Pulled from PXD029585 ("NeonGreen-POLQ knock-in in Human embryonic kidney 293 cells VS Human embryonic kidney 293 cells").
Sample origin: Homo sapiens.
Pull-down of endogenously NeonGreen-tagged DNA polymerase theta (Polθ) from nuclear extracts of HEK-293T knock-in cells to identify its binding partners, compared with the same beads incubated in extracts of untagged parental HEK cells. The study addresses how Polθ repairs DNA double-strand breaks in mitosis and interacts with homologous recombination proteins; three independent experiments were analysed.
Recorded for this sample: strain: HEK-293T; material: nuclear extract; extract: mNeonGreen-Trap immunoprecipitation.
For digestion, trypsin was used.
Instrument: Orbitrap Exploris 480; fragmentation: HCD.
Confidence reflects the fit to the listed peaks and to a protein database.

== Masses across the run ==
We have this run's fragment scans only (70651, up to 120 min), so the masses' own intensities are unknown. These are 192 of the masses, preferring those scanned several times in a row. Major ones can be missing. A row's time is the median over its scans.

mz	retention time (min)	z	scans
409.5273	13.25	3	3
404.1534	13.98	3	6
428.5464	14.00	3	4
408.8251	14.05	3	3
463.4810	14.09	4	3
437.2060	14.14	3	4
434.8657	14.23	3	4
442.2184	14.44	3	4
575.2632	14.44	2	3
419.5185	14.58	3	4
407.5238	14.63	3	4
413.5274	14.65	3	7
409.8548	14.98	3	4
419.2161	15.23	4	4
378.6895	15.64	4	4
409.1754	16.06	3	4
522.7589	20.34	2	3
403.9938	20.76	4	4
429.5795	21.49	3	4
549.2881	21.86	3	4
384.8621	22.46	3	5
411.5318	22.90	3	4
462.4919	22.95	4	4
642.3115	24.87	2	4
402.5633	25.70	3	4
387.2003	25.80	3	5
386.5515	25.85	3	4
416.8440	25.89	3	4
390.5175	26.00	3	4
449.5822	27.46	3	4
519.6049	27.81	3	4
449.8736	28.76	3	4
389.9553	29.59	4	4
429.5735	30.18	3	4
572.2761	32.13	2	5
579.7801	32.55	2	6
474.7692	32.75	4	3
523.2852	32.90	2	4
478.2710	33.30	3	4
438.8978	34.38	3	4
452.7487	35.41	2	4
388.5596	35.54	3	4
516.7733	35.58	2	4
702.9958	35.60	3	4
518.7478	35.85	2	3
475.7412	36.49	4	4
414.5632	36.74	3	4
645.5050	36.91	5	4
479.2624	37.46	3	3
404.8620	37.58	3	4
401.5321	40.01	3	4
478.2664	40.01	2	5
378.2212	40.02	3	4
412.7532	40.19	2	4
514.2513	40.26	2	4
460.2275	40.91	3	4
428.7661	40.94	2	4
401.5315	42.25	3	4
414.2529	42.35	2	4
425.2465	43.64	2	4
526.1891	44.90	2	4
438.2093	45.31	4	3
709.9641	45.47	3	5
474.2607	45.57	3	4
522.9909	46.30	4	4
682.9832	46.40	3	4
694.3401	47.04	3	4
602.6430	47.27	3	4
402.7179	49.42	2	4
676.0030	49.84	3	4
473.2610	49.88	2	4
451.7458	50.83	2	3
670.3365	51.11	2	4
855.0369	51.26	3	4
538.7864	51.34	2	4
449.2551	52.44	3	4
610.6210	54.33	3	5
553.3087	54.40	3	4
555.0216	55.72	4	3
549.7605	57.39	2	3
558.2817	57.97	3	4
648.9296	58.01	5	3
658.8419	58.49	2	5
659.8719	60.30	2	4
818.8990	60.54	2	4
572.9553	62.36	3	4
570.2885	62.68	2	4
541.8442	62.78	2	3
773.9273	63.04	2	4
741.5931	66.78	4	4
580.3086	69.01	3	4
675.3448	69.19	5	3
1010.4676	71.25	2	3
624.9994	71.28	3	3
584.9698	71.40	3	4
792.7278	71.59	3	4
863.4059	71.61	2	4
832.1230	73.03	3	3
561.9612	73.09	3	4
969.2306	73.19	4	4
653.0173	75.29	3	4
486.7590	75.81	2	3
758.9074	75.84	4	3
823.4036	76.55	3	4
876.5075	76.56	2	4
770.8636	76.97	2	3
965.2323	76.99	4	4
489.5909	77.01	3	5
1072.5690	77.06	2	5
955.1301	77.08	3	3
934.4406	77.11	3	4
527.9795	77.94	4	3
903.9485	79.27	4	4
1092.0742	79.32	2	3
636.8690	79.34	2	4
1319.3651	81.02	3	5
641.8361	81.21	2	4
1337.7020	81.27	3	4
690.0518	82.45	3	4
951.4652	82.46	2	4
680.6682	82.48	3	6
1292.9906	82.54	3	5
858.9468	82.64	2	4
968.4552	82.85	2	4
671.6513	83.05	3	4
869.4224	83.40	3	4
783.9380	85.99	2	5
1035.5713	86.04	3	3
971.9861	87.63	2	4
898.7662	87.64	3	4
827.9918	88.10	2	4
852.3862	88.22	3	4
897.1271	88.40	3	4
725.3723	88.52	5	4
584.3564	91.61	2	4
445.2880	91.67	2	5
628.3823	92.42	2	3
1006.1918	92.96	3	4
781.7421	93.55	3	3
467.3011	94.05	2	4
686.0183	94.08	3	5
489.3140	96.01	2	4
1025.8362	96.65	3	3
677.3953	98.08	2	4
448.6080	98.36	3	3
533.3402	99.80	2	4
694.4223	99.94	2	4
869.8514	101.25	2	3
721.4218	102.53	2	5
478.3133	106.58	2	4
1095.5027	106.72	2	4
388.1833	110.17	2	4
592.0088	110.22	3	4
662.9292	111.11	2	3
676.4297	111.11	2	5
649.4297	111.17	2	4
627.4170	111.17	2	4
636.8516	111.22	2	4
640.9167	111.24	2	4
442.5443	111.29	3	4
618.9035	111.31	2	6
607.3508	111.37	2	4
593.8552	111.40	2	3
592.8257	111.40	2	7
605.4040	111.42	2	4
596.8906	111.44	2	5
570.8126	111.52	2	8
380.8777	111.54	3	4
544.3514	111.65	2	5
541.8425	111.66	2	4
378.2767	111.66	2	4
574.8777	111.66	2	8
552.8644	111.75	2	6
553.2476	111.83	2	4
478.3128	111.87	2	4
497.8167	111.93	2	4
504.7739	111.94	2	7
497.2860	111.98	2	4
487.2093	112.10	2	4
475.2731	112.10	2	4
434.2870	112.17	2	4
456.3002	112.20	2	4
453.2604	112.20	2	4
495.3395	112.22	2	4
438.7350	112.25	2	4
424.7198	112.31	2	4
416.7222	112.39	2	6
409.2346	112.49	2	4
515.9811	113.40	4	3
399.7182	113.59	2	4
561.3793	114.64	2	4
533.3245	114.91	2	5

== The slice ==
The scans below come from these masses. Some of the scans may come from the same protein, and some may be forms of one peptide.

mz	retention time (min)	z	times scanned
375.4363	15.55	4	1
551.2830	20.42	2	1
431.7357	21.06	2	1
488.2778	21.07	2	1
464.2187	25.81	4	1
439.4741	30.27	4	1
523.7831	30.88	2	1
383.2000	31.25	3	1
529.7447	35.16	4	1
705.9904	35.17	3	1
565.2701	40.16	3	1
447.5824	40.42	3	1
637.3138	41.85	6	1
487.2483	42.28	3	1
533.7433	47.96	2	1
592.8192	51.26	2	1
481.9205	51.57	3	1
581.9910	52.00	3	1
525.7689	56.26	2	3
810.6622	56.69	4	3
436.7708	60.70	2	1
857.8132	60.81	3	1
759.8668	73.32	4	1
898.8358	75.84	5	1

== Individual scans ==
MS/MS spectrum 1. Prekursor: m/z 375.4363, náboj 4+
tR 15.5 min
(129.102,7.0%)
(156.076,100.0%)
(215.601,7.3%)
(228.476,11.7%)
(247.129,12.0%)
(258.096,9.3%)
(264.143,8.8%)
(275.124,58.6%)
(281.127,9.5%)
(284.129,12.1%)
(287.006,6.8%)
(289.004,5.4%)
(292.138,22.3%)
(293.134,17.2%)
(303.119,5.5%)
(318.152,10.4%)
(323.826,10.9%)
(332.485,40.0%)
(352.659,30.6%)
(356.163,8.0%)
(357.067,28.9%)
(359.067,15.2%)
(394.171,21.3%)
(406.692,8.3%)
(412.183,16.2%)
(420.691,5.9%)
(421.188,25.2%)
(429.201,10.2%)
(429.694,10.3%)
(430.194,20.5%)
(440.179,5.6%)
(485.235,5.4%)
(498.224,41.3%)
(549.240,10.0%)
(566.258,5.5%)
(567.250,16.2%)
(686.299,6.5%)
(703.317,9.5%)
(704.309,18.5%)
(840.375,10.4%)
Proposed peptide: none found

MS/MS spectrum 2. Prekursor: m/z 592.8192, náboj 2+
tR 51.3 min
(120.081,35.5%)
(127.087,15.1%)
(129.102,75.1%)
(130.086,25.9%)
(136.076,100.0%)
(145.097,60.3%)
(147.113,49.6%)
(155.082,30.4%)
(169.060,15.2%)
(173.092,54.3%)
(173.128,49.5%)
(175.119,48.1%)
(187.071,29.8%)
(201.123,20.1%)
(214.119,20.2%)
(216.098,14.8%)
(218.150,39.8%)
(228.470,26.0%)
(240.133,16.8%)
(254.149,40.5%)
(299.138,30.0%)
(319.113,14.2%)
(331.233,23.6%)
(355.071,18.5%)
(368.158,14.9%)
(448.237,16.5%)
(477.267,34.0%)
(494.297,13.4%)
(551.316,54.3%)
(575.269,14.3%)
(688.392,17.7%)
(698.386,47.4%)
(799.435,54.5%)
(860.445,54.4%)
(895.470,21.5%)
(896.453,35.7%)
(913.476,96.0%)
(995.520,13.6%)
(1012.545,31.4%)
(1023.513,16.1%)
Proposed peptide: ATVNTFGYIAK (confident, 99%)
Explained peaks:
- 147.113: y1
- 218.150: y2
- 331.233: y3
- 494.297: y4
- 551.316: y5
- 698.386: y6
- 799.435: y7
- 913.476: y8
- 1012.545: y9
- 173.092: b2
- 129.102: y1-H2O
- 130.086: y1-NH3
- 201.123: y2-NH3
- 477.267: y4-NH3
- 895.470: y8-H2O
- 896.453: y8-NH3
- 448.237: y8-H2O++
- 995.520: y9-NH3
- 155.082: b2-H2O
- 254.149: b3-H2O
- 145.097: a2
- 214.119: int(VN)
- 216.098: int(NT)
- 368.158: int(FGY)
- 120.081: immonium F
- 136.076: immonium Y

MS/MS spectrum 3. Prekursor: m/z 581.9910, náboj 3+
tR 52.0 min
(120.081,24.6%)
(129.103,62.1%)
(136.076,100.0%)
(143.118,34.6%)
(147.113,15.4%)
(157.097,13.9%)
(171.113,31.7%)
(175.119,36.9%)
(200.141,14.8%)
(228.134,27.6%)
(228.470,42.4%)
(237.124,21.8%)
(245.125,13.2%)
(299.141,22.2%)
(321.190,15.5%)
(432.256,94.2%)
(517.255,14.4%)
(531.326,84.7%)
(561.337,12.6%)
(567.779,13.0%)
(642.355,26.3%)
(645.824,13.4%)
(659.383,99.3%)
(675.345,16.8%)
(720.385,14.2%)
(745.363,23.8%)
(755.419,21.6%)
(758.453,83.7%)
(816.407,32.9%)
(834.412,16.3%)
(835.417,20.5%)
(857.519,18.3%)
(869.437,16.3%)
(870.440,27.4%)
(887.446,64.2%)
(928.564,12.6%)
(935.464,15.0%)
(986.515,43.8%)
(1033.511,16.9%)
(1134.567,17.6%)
Proposed peptide: AKESLDTAAVVQVGISR (confident, 99%)
Explained peaks:
- 175.119: y1
- 432.256: y4
- 531.326: y5
- 659.383: y6
- 758.453: y7
- 857.519: y8
- 928.564: y9
- 200.141: b2
- 745.363: b7
- 816.407: b8
- 887.446: b9
- 986.515: b10
- 245.125: y2-NH3
- 642.355: y6-NH3
- 321.190: y6-H2O++
- 869.437: b9-H2O
- 129.103: int(VG-CO)
- 143.118: int(AV-CO)
- 157.097: int(VG)
- 171.113: int(AV)
- 228.134: int(VQ)

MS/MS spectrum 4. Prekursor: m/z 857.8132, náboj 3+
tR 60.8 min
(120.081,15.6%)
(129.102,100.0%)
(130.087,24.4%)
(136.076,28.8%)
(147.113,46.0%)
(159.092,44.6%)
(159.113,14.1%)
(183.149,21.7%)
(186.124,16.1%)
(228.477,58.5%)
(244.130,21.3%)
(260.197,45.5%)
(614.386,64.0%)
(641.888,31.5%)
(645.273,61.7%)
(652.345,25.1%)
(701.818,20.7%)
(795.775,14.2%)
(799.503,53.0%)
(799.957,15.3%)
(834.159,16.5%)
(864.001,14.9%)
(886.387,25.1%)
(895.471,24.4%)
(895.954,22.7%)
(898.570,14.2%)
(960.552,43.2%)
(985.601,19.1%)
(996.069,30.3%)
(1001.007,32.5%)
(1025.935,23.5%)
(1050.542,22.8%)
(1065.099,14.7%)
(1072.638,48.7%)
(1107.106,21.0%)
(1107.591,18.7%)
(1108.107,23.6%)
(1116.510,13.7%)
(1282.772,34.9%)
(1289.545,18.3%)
Proposed peptide: SVGLSHAPTLLGRPSSDNPNVLVLK (fairly confident, 90%)
Explained peaks:
- 147.113: y1
- 260.197: y2
- 960.552: y18++
- 996.069: y19++
- 1108.107: y21++
- 795.775: y23+++
- 244.130: b3
- 652.345: b7
- 895.471: b18++
- 1001.007: b20++
- 1050.542: b21++
- 1107.106: b22++
- 129.102: y1-H2O
- 130.087: y1-NH3
- 159.113: a2

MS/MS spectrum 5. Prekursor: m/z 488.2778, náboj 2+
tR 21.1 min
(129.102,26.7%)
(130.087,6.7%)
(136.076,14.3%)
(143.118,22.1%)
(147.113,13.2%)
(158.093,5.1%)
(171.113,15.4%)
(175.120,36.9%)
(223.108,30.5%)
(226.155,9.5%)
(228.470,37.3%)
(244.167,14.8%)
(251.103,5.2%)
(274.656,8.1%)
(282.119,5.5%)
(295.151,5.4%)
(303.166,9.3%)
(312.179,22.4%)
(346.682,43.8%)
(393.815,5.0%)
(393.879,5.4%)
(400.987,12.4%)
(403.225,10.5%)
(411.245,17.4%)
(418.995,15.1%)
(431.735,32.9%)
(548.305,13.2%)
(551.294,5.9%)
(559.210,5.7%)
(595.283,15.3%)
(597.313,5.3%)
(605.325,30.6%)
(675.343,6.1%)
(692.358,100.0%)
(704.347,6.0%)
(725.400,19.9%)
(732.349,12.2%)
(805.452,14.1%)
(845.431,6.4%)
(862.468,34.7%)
Proposed peptide: LGISGHVHR (confident, 99%)
Explained peaks:
- 175.120: y1
- 312.179: y2
- 411.245: y3
- 548.305: y4
- 274.656: y4++
- 605.325: y5
- 303.166: y5++
- 692.358: y6
- 346.682: y6++
- 403.225: y7++
- 862.468: y8
- 431.735: y8++
- 171.113: b2
- 158.093: y1-NH3
- 295.151: y2-NH3
- 845.431: y8-NH3
- 143.118: a2
- 282.119: int(SGH)

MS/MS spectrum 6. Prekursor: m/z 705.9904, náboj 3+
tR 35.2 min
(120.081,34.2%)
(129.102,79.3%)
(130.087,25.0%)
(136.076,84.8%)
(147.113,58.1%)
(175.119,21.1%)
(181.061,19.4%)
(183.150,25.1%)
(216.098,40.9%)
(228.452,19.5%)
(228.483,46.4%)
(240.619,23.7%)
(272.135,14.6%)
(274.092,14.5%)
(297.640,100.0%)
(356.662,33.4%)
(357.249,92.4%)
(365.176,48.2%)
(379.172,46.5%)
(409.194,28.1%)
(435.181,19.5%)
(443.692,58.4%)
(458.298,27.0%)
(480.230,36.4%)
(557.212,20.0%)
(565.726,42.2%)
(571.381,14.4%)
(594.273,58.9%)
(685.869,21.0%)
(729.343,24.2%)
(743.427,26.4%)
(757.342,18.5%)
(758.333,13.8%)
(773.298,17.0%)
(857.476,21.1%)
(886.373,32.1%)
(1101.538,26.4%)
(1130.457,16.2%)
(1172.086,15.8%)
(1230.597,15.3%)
Proposed peptide: RDHANYEEDENGDITPIK (confident, 99%)
Explained peaks:
- 147.113: y1
- 357.249: y3
- 458.298: y4
- 571.381: y5
- 743.427: y7
- 857.476: y8
- 1101.538: y10
- 1230.597: y11
- 272.135: b2
- 409.194: b3
- 480.230: b4
- 240.619: b4++
- 594.273: b5
- 297.640: b5++
- 757.342: b6
- 379.172: b6++
- 886.373: b7
- 443.692: b7++
- 1130.457: b9
- 565.726: b9++
- 773.298: b13++
- 129.102: y1-H2O
- 130.087: y1-NH3
- 435.181: b7-NH3++
- 557.212: b9-NH3++
- 729.343: a6
- 136.076: immonium Y

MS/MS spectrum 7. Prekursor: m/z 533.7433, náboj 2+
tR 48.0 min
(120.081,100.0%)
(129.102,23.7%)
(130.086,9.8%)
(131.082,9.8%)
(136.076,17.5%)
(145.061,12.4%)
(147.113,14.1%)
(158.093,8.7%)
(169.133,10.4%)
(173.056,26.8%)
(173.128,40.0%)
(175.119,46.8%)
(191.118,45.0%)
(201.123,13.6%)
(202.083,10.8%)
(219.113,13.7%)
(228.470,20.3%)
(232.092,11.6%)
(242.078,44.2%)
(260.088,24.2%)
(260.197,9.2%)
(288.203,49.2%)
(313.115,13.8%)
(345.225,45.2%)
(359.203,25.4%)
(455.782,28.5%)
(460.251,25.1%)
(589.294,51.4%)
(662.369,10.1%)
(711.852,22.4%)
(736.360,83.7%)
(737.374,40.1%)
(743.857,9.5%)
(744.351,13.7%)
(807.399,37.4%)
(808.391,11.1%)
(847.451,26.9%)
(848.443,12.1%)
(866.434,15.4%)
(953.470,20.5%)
Proposed peptide: DGSAFEDGLR (confident, 99%)
Explained peaks:
- 175.119: y1
- 288.203: y2
- 345.225: y3
- 460.251: y4
- 589.294: y5
- 736.360: y6
- 807.399: y7
- 173.056: b2
- 260.088: b3
- 158.093: y1-NH3
- 242.078: b3-H2O
- 313.115: b4-H2O
- 145.061: a2
- 232.092: a3
- 191.118: int(AF-CO)
- 219.113: int(AF)
- 120.081: immonium F

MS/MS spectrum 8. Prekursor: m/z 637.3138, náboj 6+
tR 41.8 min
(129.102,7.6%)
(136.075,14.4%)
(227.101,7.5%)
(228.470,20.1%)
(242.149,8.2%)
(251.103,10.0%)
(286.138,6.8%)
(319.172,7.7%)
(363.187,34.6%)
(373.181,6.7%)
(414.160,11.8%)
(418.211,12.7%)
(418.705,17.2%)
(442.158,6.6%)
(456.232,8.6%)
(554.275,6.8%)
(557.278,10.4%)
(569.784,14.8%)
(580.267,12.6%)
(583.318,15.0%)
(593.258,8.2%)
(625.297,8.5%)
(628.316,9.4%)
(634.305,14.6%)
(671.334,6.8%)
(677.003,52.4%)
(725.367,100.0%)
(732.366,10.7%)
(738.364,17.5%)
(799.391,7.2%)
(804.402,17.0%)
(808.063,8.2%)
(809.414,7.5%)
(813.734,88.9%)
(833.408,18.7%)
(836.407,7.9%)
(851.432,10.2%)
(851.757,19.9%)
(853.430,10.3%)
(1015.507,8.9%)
Proposed peptide: TDRPLPENPYHSRPRPDPSPEIEGDLQPATHGSR (fairly confident, 90%)
Explained peaks:
- 319.172: y3
- 456.232: y4
- 557.278: y5
- 628.316: y6
- 725.367: y7
- 363.187: y7++
- 853.430: y8
- 569.784: y11++
- 634.305: y12++
- 373.181: b3
- 583.318: b5
- 809.414: b7
- 554.275: b14+++
- 677.003: b17+++
- 738.364: b19+++
- 813.734: b21+++
- 851.432: b22+++
- 836.407: y8-NH3
- 418.211: y8-H2O++
- 418.705: y8-NH3++
- 625.297: y12-H2O++
- 227.101: int(PE)
- 242.149: int(LQ)
- 286.138: int(GDL)
- 136.075: immonium Y

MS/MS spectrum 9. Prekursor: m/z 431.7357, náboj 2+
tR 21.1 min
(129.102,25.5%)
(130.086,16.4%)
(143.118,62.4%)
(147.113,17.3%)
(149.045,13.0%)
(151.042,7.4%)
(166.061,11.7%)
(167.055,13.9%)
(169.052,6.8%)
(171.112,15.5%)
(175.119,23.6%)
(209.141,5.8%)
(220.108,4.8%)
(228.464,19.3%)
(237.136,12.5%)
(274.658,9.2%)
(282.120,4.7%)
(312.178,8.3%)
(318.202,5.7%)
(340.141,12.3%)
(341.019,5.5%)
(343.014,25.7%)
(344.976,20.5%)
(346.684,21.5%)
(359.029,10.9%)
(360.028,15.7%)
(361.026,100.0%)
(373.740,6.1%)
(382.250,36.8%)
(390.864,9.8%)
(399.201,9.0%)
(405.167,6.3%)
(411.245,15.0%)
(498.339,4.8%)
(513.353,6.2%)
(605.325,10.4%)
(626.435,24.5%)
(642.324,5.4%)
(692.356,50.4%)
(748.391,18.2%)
Relative to scan 5, this peptide measures about 113.08 Da lighter. Recurring here: that scan's y1, y2, y3, y4++, y5, y6 and y6++.
Proposed peptide: GISGHVHR (confident, 99%)
Explained peaks:
- 175.119: y1
- 312.178: y2
- 411.245: y3
- 274.658: y4++
- 605.325: y5
- 692.356: y6
- 346.684: y6++
- 171.112: b2
- 143.118: a2
- 282.120: int(SGH)

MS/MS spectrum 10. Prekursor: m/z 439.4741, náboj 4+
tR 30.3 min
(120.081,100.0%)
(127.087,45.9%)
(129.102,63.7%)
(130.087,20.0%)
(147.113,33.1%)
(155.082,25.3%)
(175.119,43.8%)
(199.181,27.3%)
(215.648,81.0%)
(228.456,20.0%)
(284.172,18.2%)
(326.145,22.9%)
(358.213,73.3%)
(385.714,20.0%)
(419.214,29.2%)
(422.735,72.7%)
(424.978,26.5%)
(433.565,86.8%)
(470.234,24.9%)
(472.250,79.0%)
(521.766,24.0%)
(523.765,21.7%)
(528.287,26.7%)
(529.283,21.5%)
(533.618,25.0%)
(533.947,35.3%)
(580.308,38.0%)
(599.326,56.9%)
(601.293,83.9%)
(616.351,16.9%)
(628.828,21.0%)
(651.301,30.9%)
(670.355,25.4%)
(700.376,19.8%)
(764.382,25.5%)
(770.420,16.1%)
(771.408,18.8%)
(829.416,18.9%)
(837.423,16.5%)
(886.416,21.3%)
Proposed peptide: KGHNGTIEFTSLDAHK (fairly confident, 90%)
Explained peaks:
- 147.113: y1
- 284.172: y2
- 470.234: y4
- 670.355: y6
- 837.423: b8
- 419.214: b8++
- 129.102: y1-H2O
- 130.087: y1-NH3
- 120.081: immonium F

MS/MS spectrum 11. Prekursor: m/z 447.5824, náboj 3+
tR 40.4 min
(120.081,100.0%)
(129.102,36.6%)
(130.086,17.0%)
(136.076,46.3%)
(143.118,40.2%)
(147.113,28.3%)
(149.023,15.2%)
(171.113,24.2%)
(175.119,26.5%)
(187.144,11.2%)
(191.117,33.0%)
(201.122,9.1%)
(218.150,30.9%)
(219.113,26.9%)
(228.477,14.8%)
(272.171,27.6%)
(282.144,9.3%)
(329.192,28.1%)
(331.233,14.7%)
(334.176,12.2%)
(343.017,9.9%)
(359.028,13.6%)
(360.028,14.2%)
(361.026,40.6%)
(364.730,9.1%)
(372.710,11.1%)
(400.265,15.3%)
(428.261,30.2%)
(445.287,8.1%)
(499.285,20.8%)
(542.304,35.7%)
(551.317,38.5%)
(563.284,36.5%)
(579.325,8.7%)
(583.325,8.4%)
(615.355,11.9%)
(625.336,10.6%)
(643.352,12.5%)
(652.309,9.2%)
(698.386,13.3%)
Compared with scan 2, the neutral mass is about 156.10 Da heavier. Recurring here: scan 2's y1, y2, y3, y5 and y6. Shifted by that mass: scan 2's b2 to 329.192 (b3 here).
Proposed peptide: RATVNTFGYIAK (confident, 99%)
Explained peaks:
- 147.113: y1
- 218.150: y2
- 331.233: y3
- 551.317: y5
- 698.386: y6
- 329.192: b3
- 428.261: b4
- 542.304: b5
- 643.352: b6
- 129.102: y1-H2O
- 130.086: y1-NH3
- 201.122: y2-NH3
- 625.336: b6-H2O
- 400.265: a4
- 615.355: a6
- 334.176: int(GYI)
- 120.081: immonium F
- 136.076: immonium Y

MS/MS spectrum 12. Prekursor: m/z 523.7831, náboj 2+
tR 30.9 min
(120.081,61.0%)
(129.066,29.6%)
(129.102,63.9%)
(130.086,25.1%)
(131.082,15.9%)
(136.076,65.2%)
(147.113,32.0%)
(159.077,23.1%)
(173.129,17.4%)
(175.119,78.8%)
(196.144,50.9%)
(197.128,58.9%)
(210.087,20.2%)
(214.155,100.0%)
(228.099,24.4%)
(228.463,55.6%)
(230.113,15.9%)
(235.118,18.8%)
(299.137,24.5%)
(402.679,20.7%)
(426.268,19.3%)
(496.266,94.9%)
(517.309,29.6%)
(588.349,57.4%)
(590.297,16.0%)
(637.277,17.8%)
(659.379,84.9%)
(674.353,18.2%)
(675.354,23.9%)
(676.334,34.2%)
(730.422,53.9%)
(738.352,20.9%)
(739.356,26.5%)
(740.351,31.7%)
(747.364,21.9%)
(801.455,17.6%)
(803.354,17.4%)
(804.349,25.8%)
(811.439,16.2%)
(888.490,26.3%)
Proposed peptide: ASSAAAAAALSR (confident, 99%)
Explained peaks:
- 175.119: y1
- 517.309: y5
- 588.349: y6
- 659.379: y7
- 730.422: y8
- 801.455: y9
- 888.490: y10
- 159.077: b2
- 228.099: b3-H2O
- 299.137: b4-H2O
- 131.082: a2
- 230.113: int(SAA)

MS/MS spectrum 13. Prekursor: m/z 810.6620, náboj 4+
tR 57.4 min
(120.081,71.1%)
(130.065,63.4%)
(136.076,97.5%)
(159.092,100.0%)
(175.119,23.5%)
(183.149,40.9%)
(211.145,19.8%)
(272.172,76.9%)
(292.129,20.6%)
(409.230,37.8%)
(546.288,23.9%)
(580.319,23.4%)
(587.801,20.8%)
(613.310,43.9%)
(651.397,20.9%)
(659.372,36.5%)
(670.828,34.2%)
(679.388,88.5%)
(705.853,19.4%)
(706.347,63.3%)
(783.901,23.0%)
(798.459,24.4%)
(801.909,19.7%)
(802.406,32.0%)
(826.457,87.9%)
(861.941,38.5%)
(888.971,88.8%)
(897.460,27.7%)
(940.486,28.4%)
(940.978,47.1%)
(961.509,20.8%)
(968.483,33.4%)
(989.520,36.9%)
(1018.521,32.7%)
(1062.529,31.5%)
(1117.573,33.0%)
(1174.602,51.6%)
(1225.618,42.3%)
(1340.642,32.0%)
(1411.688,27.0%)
Proposed peptide: no confident match

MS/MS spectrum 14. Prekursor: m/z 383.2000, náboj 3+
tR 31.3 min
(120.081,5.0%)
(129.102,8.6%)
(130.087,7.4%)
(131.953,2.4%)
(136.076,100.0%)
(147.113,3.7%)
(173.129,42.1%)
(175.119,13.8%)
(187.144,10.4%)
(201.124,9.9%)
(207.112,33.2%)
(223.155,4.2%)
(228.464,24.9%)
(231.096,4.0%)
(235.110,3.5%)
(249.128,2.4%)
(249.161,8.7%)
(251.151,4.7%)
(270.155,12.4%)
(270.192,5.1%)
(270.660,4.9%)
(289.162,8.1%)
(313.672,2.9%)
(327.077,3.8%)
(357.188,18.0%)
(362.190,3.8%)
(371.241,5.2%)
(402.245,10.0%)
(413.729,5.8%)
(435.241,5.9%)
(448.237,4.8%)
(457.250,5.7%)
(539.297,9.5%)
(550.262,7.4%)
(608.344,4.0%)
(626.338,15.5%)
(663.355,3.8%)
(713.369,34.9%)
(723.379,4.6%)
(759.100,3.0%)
Proposed peptide: AYSLSSHLNR (confident, 99%)
Explained peaks:
- 175.119: y1
- 289.162: y2
- 402.245: y3
- 539.297: y4
- 270.155: y4++
- 626.338: y5
- 313.672: y5++
- 713.369: y6
- 357.188: y6++
- 413.729: y7++
- 457.250: y8++
- 235.110: b2
- 448.237: y8-H2O++
- 207.112: a2
- 173.129: int(SL-CO)
- 201.124: int(SL)
- 223.155: int(HL-CO)
- 251.151: int(HL)
- 136.076: immonium Y

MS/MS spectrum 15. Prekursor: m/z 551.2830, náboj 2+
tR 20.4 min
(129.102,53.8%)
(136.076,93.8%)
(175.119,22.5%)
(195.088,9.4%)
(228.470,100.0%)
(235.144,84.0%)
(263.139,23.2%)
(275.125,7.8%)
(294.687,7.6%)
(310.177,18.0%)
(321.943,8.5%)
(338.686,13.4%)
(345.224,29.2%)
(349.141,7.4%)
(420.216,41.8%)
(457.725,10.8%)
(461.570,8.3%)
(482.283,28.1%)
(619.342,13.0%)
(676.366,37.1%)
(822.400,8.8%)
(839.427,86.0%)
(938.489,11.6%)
Proposed peptide: YVYGHHGIR (confident, 99%)
Explained peaks:
- 175.119: y1
- 345.224: y3
- 482.283: y4
- 619.342: y5
- 310.177: y5++
- 676.366: y6
- 338.686: y6++
- 839.427: y7
- 420.216: y7++
- 938.489: y8
- 263.139: b2
- 822.400: y7-NH3
- 235.144: a2
- 195.088: int(GH)
- 275.125: int(HH)
- 136.076: immonium Y

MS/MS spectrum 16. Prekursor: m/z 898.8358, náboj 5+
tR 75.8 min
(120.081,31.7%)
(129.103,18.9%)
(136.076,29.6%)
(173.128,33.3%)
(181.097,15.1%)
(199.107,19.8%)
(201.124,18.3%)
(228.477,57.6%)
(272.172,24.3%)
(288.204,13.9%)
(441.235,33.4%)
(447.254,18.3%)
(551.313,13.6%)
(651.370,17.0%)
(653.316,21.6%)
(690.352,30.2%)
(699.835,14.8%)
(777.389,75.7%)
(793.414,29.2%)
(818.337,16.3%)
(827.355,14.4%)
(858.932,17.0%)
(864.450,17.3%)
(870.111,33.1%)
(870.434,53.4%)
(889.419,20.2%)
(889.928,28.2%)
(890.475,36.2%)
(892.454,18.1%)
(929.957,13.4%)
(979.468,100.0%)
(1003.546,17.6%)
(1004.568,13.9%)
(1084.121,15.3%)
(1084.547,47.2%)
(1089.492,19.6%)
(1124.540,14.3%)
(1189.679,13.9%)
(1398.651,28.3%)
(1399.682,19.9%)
Proposed peptide: no reliable match

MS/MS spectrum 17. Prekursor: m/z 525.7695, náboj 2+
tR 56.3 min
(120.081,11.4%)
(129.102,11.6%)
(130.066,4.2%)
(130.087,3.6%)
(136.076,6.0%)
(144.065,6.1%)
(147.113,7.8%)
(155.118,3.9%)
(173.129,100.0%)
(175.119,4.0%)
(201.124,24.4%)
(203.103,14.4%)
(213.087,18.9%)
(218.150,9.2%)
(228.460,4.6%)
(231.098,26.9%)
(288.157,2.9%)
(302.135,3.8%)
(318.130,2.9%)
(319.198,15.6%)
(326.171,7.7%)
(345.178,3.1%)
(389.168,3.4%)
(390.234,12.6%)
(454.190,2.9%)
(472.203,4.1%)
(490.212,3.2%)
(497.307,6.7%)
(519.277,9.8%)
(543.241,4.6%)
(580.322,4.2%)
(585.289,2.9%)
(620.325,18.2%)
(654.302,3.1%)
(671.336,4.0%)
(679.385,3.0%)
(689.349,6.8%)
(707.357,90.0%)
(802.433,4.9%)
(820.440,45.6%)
Proposed peptide: TEISEKESK (fairly confident, 85%)
Explained peaks:
- 147.113: y1
- 620.325: y5
- 707.357: y6
- 820.440: y7
- 231.098: b2
- 129.102: y1-H2O
- 130.087: y1-NH3
- 345.178: y3-H2O
- 689.349: y6-H2O
- 802.433: y7-H2O
- 213.087: b2-H2O
- 326.171: b3-H2O
- 203.103: a2
- 173.129: int(IS-CO)
- 201.124: int(IS)

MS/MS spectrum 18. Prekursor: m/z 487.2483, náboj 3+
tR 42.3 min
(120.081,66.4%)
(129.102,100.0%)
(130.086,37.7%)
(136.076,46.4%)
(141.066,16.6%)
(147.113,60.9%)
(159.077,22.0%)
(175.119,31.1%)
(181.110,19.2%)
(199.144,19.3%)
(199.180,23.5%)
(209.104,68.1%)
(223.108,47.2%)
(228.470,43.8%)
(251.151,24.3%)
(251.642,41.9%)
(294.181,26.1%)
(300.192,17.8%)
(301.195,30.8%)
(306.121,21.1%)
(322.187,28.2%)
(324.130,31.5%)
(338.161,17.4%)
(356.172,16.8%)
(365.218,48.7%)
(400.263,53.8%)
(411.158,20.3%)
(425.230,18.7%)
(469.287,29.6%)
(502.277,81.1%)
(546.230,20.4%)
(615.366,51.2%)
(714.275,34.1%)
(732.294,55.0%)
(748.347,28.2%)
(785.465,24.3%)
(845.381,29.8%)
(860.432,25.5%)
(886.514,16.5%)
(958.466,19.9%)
Proposed peptide: GEHSYTGIIHAFK (confident, 99%)
Explained peaks:
- 147.113: y1
- 294.181: y2
- 365.218: y3
- 502.277: y4
- 251.642: y4++
- 615.366: y5
- 785.465: y7
- 886.514: y8
- 425.230: y11+++
- 324.130: b3
- 411.158: b4
- 732.294: b7
- 845.381: b8
- 958.466: b9
- 129.102: y1-H2O
- 130.086: y1-NH3
- 306.121: b3-H2O
- 159.077: a2
- 181.110: int(HA-CO)
- 209.104: int(HA)
- 251.151: int(IH)
- 322.187: int(IHA)
- 356.172: int(HAF)
- 120.081: immonium F
- 136.076: immonium Y

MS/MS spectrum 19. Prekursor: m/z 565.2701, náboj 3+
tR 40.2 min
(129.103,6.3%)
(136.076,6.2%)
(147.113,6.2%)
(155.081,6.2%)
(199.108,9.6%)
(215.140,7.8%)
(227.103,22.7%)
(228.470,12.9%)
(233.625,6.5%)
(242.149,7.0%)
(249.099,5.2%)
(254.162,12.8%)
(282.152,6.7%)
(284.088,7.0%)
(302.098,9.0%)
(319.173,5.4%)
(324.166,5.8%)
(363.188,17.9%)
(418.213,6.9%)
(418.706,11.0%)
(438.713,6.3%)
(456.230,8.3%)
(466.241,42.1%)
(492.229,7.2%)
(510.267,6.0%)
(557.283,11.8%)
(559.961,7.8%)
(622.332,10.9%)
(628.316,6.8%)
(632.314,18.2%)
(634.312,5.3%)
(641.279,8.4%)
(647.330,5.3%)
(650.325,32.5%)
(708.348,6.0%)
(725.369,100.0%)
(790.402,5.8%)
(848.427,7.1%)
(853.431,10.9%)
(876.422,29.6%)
Relative to scan 8, the neutral mass is about 2125.05 Da lighter. Recurring here: that scan's y3, y4, y5, y6, y7, y7++, y8 and y12++.
Proposed peptide: SPEIEGDLQPATHGSR (fairly confident, 90%)
Explained peaks:
- 319.173: y3
- 456.230: y4
- 557.283: y5
- 628.316: y6
- 725.369: y7
- 363.188: y7++
- 853.431: y8
- 634.312: y12++
- 708.348: y7-NH3
- 418.213: y8-H2O++
- 418.706: y8-NH3++
- 284.088: int(EGD-H2O)
- 302.098: int(EGD)
- 641.279: int(PEIEGD)

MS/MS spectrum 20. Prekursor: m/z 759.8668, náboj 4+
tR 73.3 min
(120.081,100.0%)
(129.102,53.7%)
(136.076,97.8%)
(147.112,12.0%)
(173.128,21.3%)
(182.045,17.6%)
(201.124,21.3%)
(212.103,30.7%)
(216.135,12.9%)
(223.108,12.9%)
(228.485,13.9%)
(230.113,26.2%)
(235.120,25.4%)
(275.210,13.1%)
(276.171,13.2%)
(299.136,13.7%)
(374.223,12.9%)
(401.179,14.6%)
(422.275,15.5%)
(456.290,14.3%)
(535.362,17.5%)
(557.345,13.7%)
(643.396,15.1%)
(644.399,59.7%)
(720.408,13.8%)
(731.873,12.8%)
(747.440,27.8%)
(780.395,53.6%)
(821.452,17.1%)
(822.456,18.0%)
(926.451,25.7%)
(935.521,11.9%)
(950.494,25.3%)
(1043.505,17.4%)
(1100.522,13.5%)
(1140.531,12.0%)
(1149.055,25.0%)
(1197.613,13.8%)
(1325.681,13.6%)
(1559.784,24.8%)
Proposed peptide: ISYTQFPNSFYEPHQDFTSPDIFKK (confident, 99%)
Explained peaks:
- 147.112: y1
- 275.210: y2
- 422.275: y3
- 535.362: y4
- 747.440: y6
- 374.223: y6++
- 935.521: y8
- 1197.613: y10
- 1325.681: y11
- 731.873: y12++
- 1559.784: y13
- 780.395: y13++
- 926.451: y15++
- 1043.505: y17++
- 1100.522: y18++
- 1149.055: y19++
- 201.124: b2
- 129.102: y1-H2O
- 1140.531: y19-NH3++
- 173.128: a2
- 212.103: int(PN)
- 230.113: int(TQ)
- 235.120: int(PH)
- 276.171: int(FK)
- 299.136: int(PNS)
- 120.081: immonium F
- 136.076: immonium Y
Apparently also in the isolation window: SKVPVLDEGLTSVETYTPAIR (3+), giving b2 216.135, y4 456.290, y5 557.345, y6 720.408, y7 821.452, y8 950.494

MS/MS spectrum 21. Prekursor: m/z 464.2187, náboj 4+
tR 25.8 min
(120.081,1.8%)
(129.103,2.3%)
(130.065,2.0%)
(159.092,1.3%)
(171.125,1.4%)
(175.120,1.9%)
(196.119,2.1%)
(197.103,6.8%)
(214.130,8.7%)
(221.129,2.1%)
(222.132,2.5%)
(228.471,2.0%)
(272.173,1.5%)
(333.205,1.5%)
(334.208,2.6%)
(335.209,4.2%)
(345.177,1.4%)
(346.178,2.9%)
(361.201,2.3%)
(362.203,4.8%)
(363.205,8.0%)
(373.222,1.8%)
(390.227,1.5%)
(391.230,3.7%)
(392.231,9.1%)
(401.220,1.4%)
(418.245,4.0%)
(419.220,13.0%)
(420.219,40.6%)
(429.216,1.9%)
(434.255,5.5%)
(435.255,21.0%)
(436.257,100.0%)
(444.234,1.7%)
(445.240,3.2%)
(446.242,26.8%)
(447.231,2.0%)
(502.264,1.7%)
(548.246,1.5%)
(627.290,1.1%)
Proposed peptide: TERDTPGHGSGWAETPR (fairly confident, 90%)
Explained peaks:
- 175.120: y1
- 272.173: y2
- 373.222: y3
- 502.264: y4
- 548.246: b11++
- 159.092: immonium W

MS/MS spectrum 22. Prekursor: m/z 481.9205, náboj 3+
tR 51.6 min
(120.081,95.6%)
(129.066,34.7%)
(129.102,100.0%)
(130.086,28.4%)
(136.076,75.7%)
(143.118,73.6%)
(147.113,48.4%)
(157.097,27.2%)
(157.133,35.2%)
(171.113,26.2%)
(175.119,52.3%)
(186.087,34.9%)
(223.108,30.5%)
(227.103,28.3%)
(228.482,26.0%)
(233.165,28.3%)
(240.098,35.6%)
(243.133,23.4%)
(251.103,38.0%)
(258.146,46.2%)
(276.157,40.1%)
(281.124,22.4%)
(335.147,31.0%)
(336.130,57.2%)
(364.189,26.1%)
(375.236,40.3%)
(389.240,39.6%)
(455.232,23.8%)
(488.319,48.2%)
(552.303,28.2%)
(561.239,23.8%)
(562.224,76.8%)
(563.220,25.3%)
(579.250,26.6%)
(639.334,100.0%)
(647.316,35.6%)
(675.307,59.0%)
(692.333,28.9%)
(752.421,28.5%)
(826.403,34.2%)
Proposed peptide: QSHPEIISYLEK (confident, 99%)
Explained peaks:
- 147.113: y1
- 276.157: y2
- 389.240: y3
- 552.303: y4
- 639.334: y5
- 752.421: y6
- 579.250: b5
- 692.333: b6
- 129.102: y1-H2O
- 130.086: y1-NH3
- 258.146: y2-H2O
- 335.147: b3-H2O
- 336.130: b3-NH3
- 561.239: b5-H2O
- 562.224: b5-NH3
- 281.124: b5-H2O++
- 675.307: b6-NH3
- 223.108: int(SY-CO)
- 227.103: int(PE)
- 243.133: int(EI)
- 251.103: int(SY)
- 364.189: int(ISY)
- 136.076: immonium Y

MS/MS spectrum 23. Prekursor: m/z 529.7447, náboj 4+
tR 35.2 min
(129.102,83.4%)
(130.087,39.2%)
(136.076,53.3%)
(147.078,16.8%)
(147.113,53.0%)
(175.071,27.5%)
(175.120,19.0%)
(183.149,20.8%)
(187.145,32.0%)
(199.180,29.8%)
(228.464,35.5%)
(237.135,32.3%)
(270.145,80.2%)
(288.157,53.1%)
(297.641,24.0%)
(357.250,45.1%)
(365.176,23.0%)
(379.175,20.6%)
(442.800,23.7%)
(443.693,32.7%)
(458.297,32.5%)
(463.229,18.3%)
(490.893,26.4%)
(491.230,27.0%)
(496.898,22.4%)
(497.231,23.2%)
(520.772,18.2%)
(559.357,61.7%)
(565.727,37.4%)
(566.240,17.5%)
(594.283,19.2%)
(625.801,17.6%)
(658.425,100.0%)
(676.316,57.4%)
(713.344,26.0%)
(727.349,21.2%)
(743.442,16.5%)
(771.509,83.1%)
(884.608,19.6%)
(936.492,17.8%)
Same neutral mass as scan 6, in a different charge state and at about the same time. Shared peaks include scan 6's b5++, b6++, b7++, b9++, y1, y3, y4 and y7.
Proposed peptide: RDHANYEEDENGDITPIK (fairly confident, 90%)
Explained peaks:
- 147.113: y1
- 357.250: y3
- 458.297: y4
- 743.442: y7
- 594.283: b5
- 297.641: b5++
- 379.175: b6++
- 443.693: b7++
- 565.727: b9++
- 129.102: y1-H2O
- 130.087: y1-NH3
- 136.076: immonium Y
Apparently also in the isolation window: SSLLVGNLKK (2+), giving b2 175.071, b3 288.157, y5 559.357, y6 658.425, y7 771.509

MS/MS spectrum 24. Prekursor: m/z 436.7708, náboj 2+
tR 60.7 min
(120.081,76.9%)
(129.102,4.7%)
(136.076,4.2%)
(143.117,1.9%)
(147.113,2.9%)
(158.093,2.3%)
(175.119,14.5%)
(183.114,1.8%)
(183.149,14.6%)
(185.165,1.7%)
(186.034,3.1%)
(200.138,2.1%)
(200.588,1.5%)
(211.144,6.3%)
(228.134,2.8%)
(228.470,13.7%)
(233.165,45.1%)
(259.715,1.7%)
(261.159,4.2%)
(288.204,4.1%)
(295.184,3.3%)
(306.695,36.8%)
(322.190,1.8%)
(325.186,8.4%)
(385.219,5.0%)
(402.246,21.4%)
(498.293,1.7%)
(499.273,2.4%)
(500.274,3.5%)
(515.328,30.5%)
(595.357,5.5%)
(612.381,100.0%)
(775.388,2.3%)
Proposed peptide: FLPLNIR (fairly confident, 90%)
Explained peaks:
- 175.119: y1
- 288.204: y2
- 402.246: y3
- 515.328: y4
- 612.381: y5
- 306.695: y5++
- 261.159: b2
- 158.093: y1-NH3
- 385.219: y3-NH3
- 595.357: y5-NH3
- 233.165: a2
- 183.149: int(LP-CO)
- 200.138: int(LN-CO)
- 211.144: int(LP)
- 228.134: int(LN)
- 325.186: int(PLN)
- 120.081: immonium F

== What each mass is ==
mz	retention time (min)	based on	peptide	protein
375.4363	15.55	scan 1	no label	-
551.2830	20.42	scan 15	YVYGHHGIR	SLC25A16
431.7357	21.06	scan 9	GISGHVHR	SLC25A16
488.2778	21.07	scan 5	LGISGHVHR	SLC25A16
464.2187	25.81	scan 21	TERDTPGHGSGWAETPR	SF3B1
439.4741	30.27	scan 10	KGHNGTIEFTSLDAHK	VRK2
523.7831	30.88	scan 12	ASSAAAAAALSR	RNF169
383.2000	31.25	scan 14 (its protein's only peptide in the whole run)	AYSLSSHLNR	ZNF134 (rests on one peptide)
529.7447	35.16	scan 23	RDHANYEEDENGDITPIK	MPHOSPH6
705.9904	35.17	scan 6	RDHANYEEDENGDITPIK	MPHOSPH6
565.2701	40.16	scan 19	SPEIEGDLQPATHGSR	NDUFA8
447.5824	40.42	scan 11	RATVNTFGYIAK	SF3B1
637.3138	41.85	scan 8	TDRPLPENPYHSRPRPDPSPEIEGDLQPATHGSR	NDUFA8
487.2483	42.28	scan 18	GEHSYTGIIHAFK	SLC25A16
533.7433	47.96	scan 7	DGSAFEDGLR	ADAR
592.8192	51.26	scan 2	ATVNTFGYIAK	SF3B1
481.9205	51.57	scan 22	QSHPEIISYLEK	LETMD1
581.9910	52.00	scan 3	AKESLDTAAVVQVGISR	RBBP6
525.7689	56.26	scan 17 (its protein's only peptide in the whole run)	TEISEKESK	TRDN (rests on one peptide)
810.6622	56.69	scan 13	no label	-
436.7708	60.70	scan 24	FLPLNIR	RBBP6
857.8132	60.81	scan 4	SVGLSHAPTLLGRPSSDNPNVLVLK	SLC25A16
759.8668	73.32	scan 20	ISYTQFPNSFYEPHQDFTSPDIFKK	VRK2
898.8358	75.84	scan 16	no label	-

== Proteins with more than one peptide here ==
- Scans 2, 11 and 21: 3 peptides of Splicing factor 3B subunit 1 (SF3B1, O75533). These scans cover residues 299-315 and 1075-1086 of its 1304 residues.
- Scans 3 and 24: 2 peptides of E3 ubiquitin-protein ligase RBBP6 (RBBP6, Q7Z6E9). These scans cover residues 865-871 and 1673-1689 of its 1792 residues.
- Scans 4, 5, 9, 15 and 18: 5 peptides of Solute carrier family 25 member 16 (SLC25A16, P16260). These scans cover residues 125-133, 164-176, 215-239 and 289-297 of its 332 residues.
- Scans 8 and 19: 2 peptides of NADH dehydrogenase [ubiquinone] 1 alpha subcomplex subunit 8 (NDUFA8, P51970). These scans cover residues 133-166 of its 172 residues.
- Scans 10 and 20: 2 peptides of Serine/threonine-protein kinase VRK2 (VRK2, Q86Y07). These scans cover residues 208-223 and 420-444 of its 508 residues.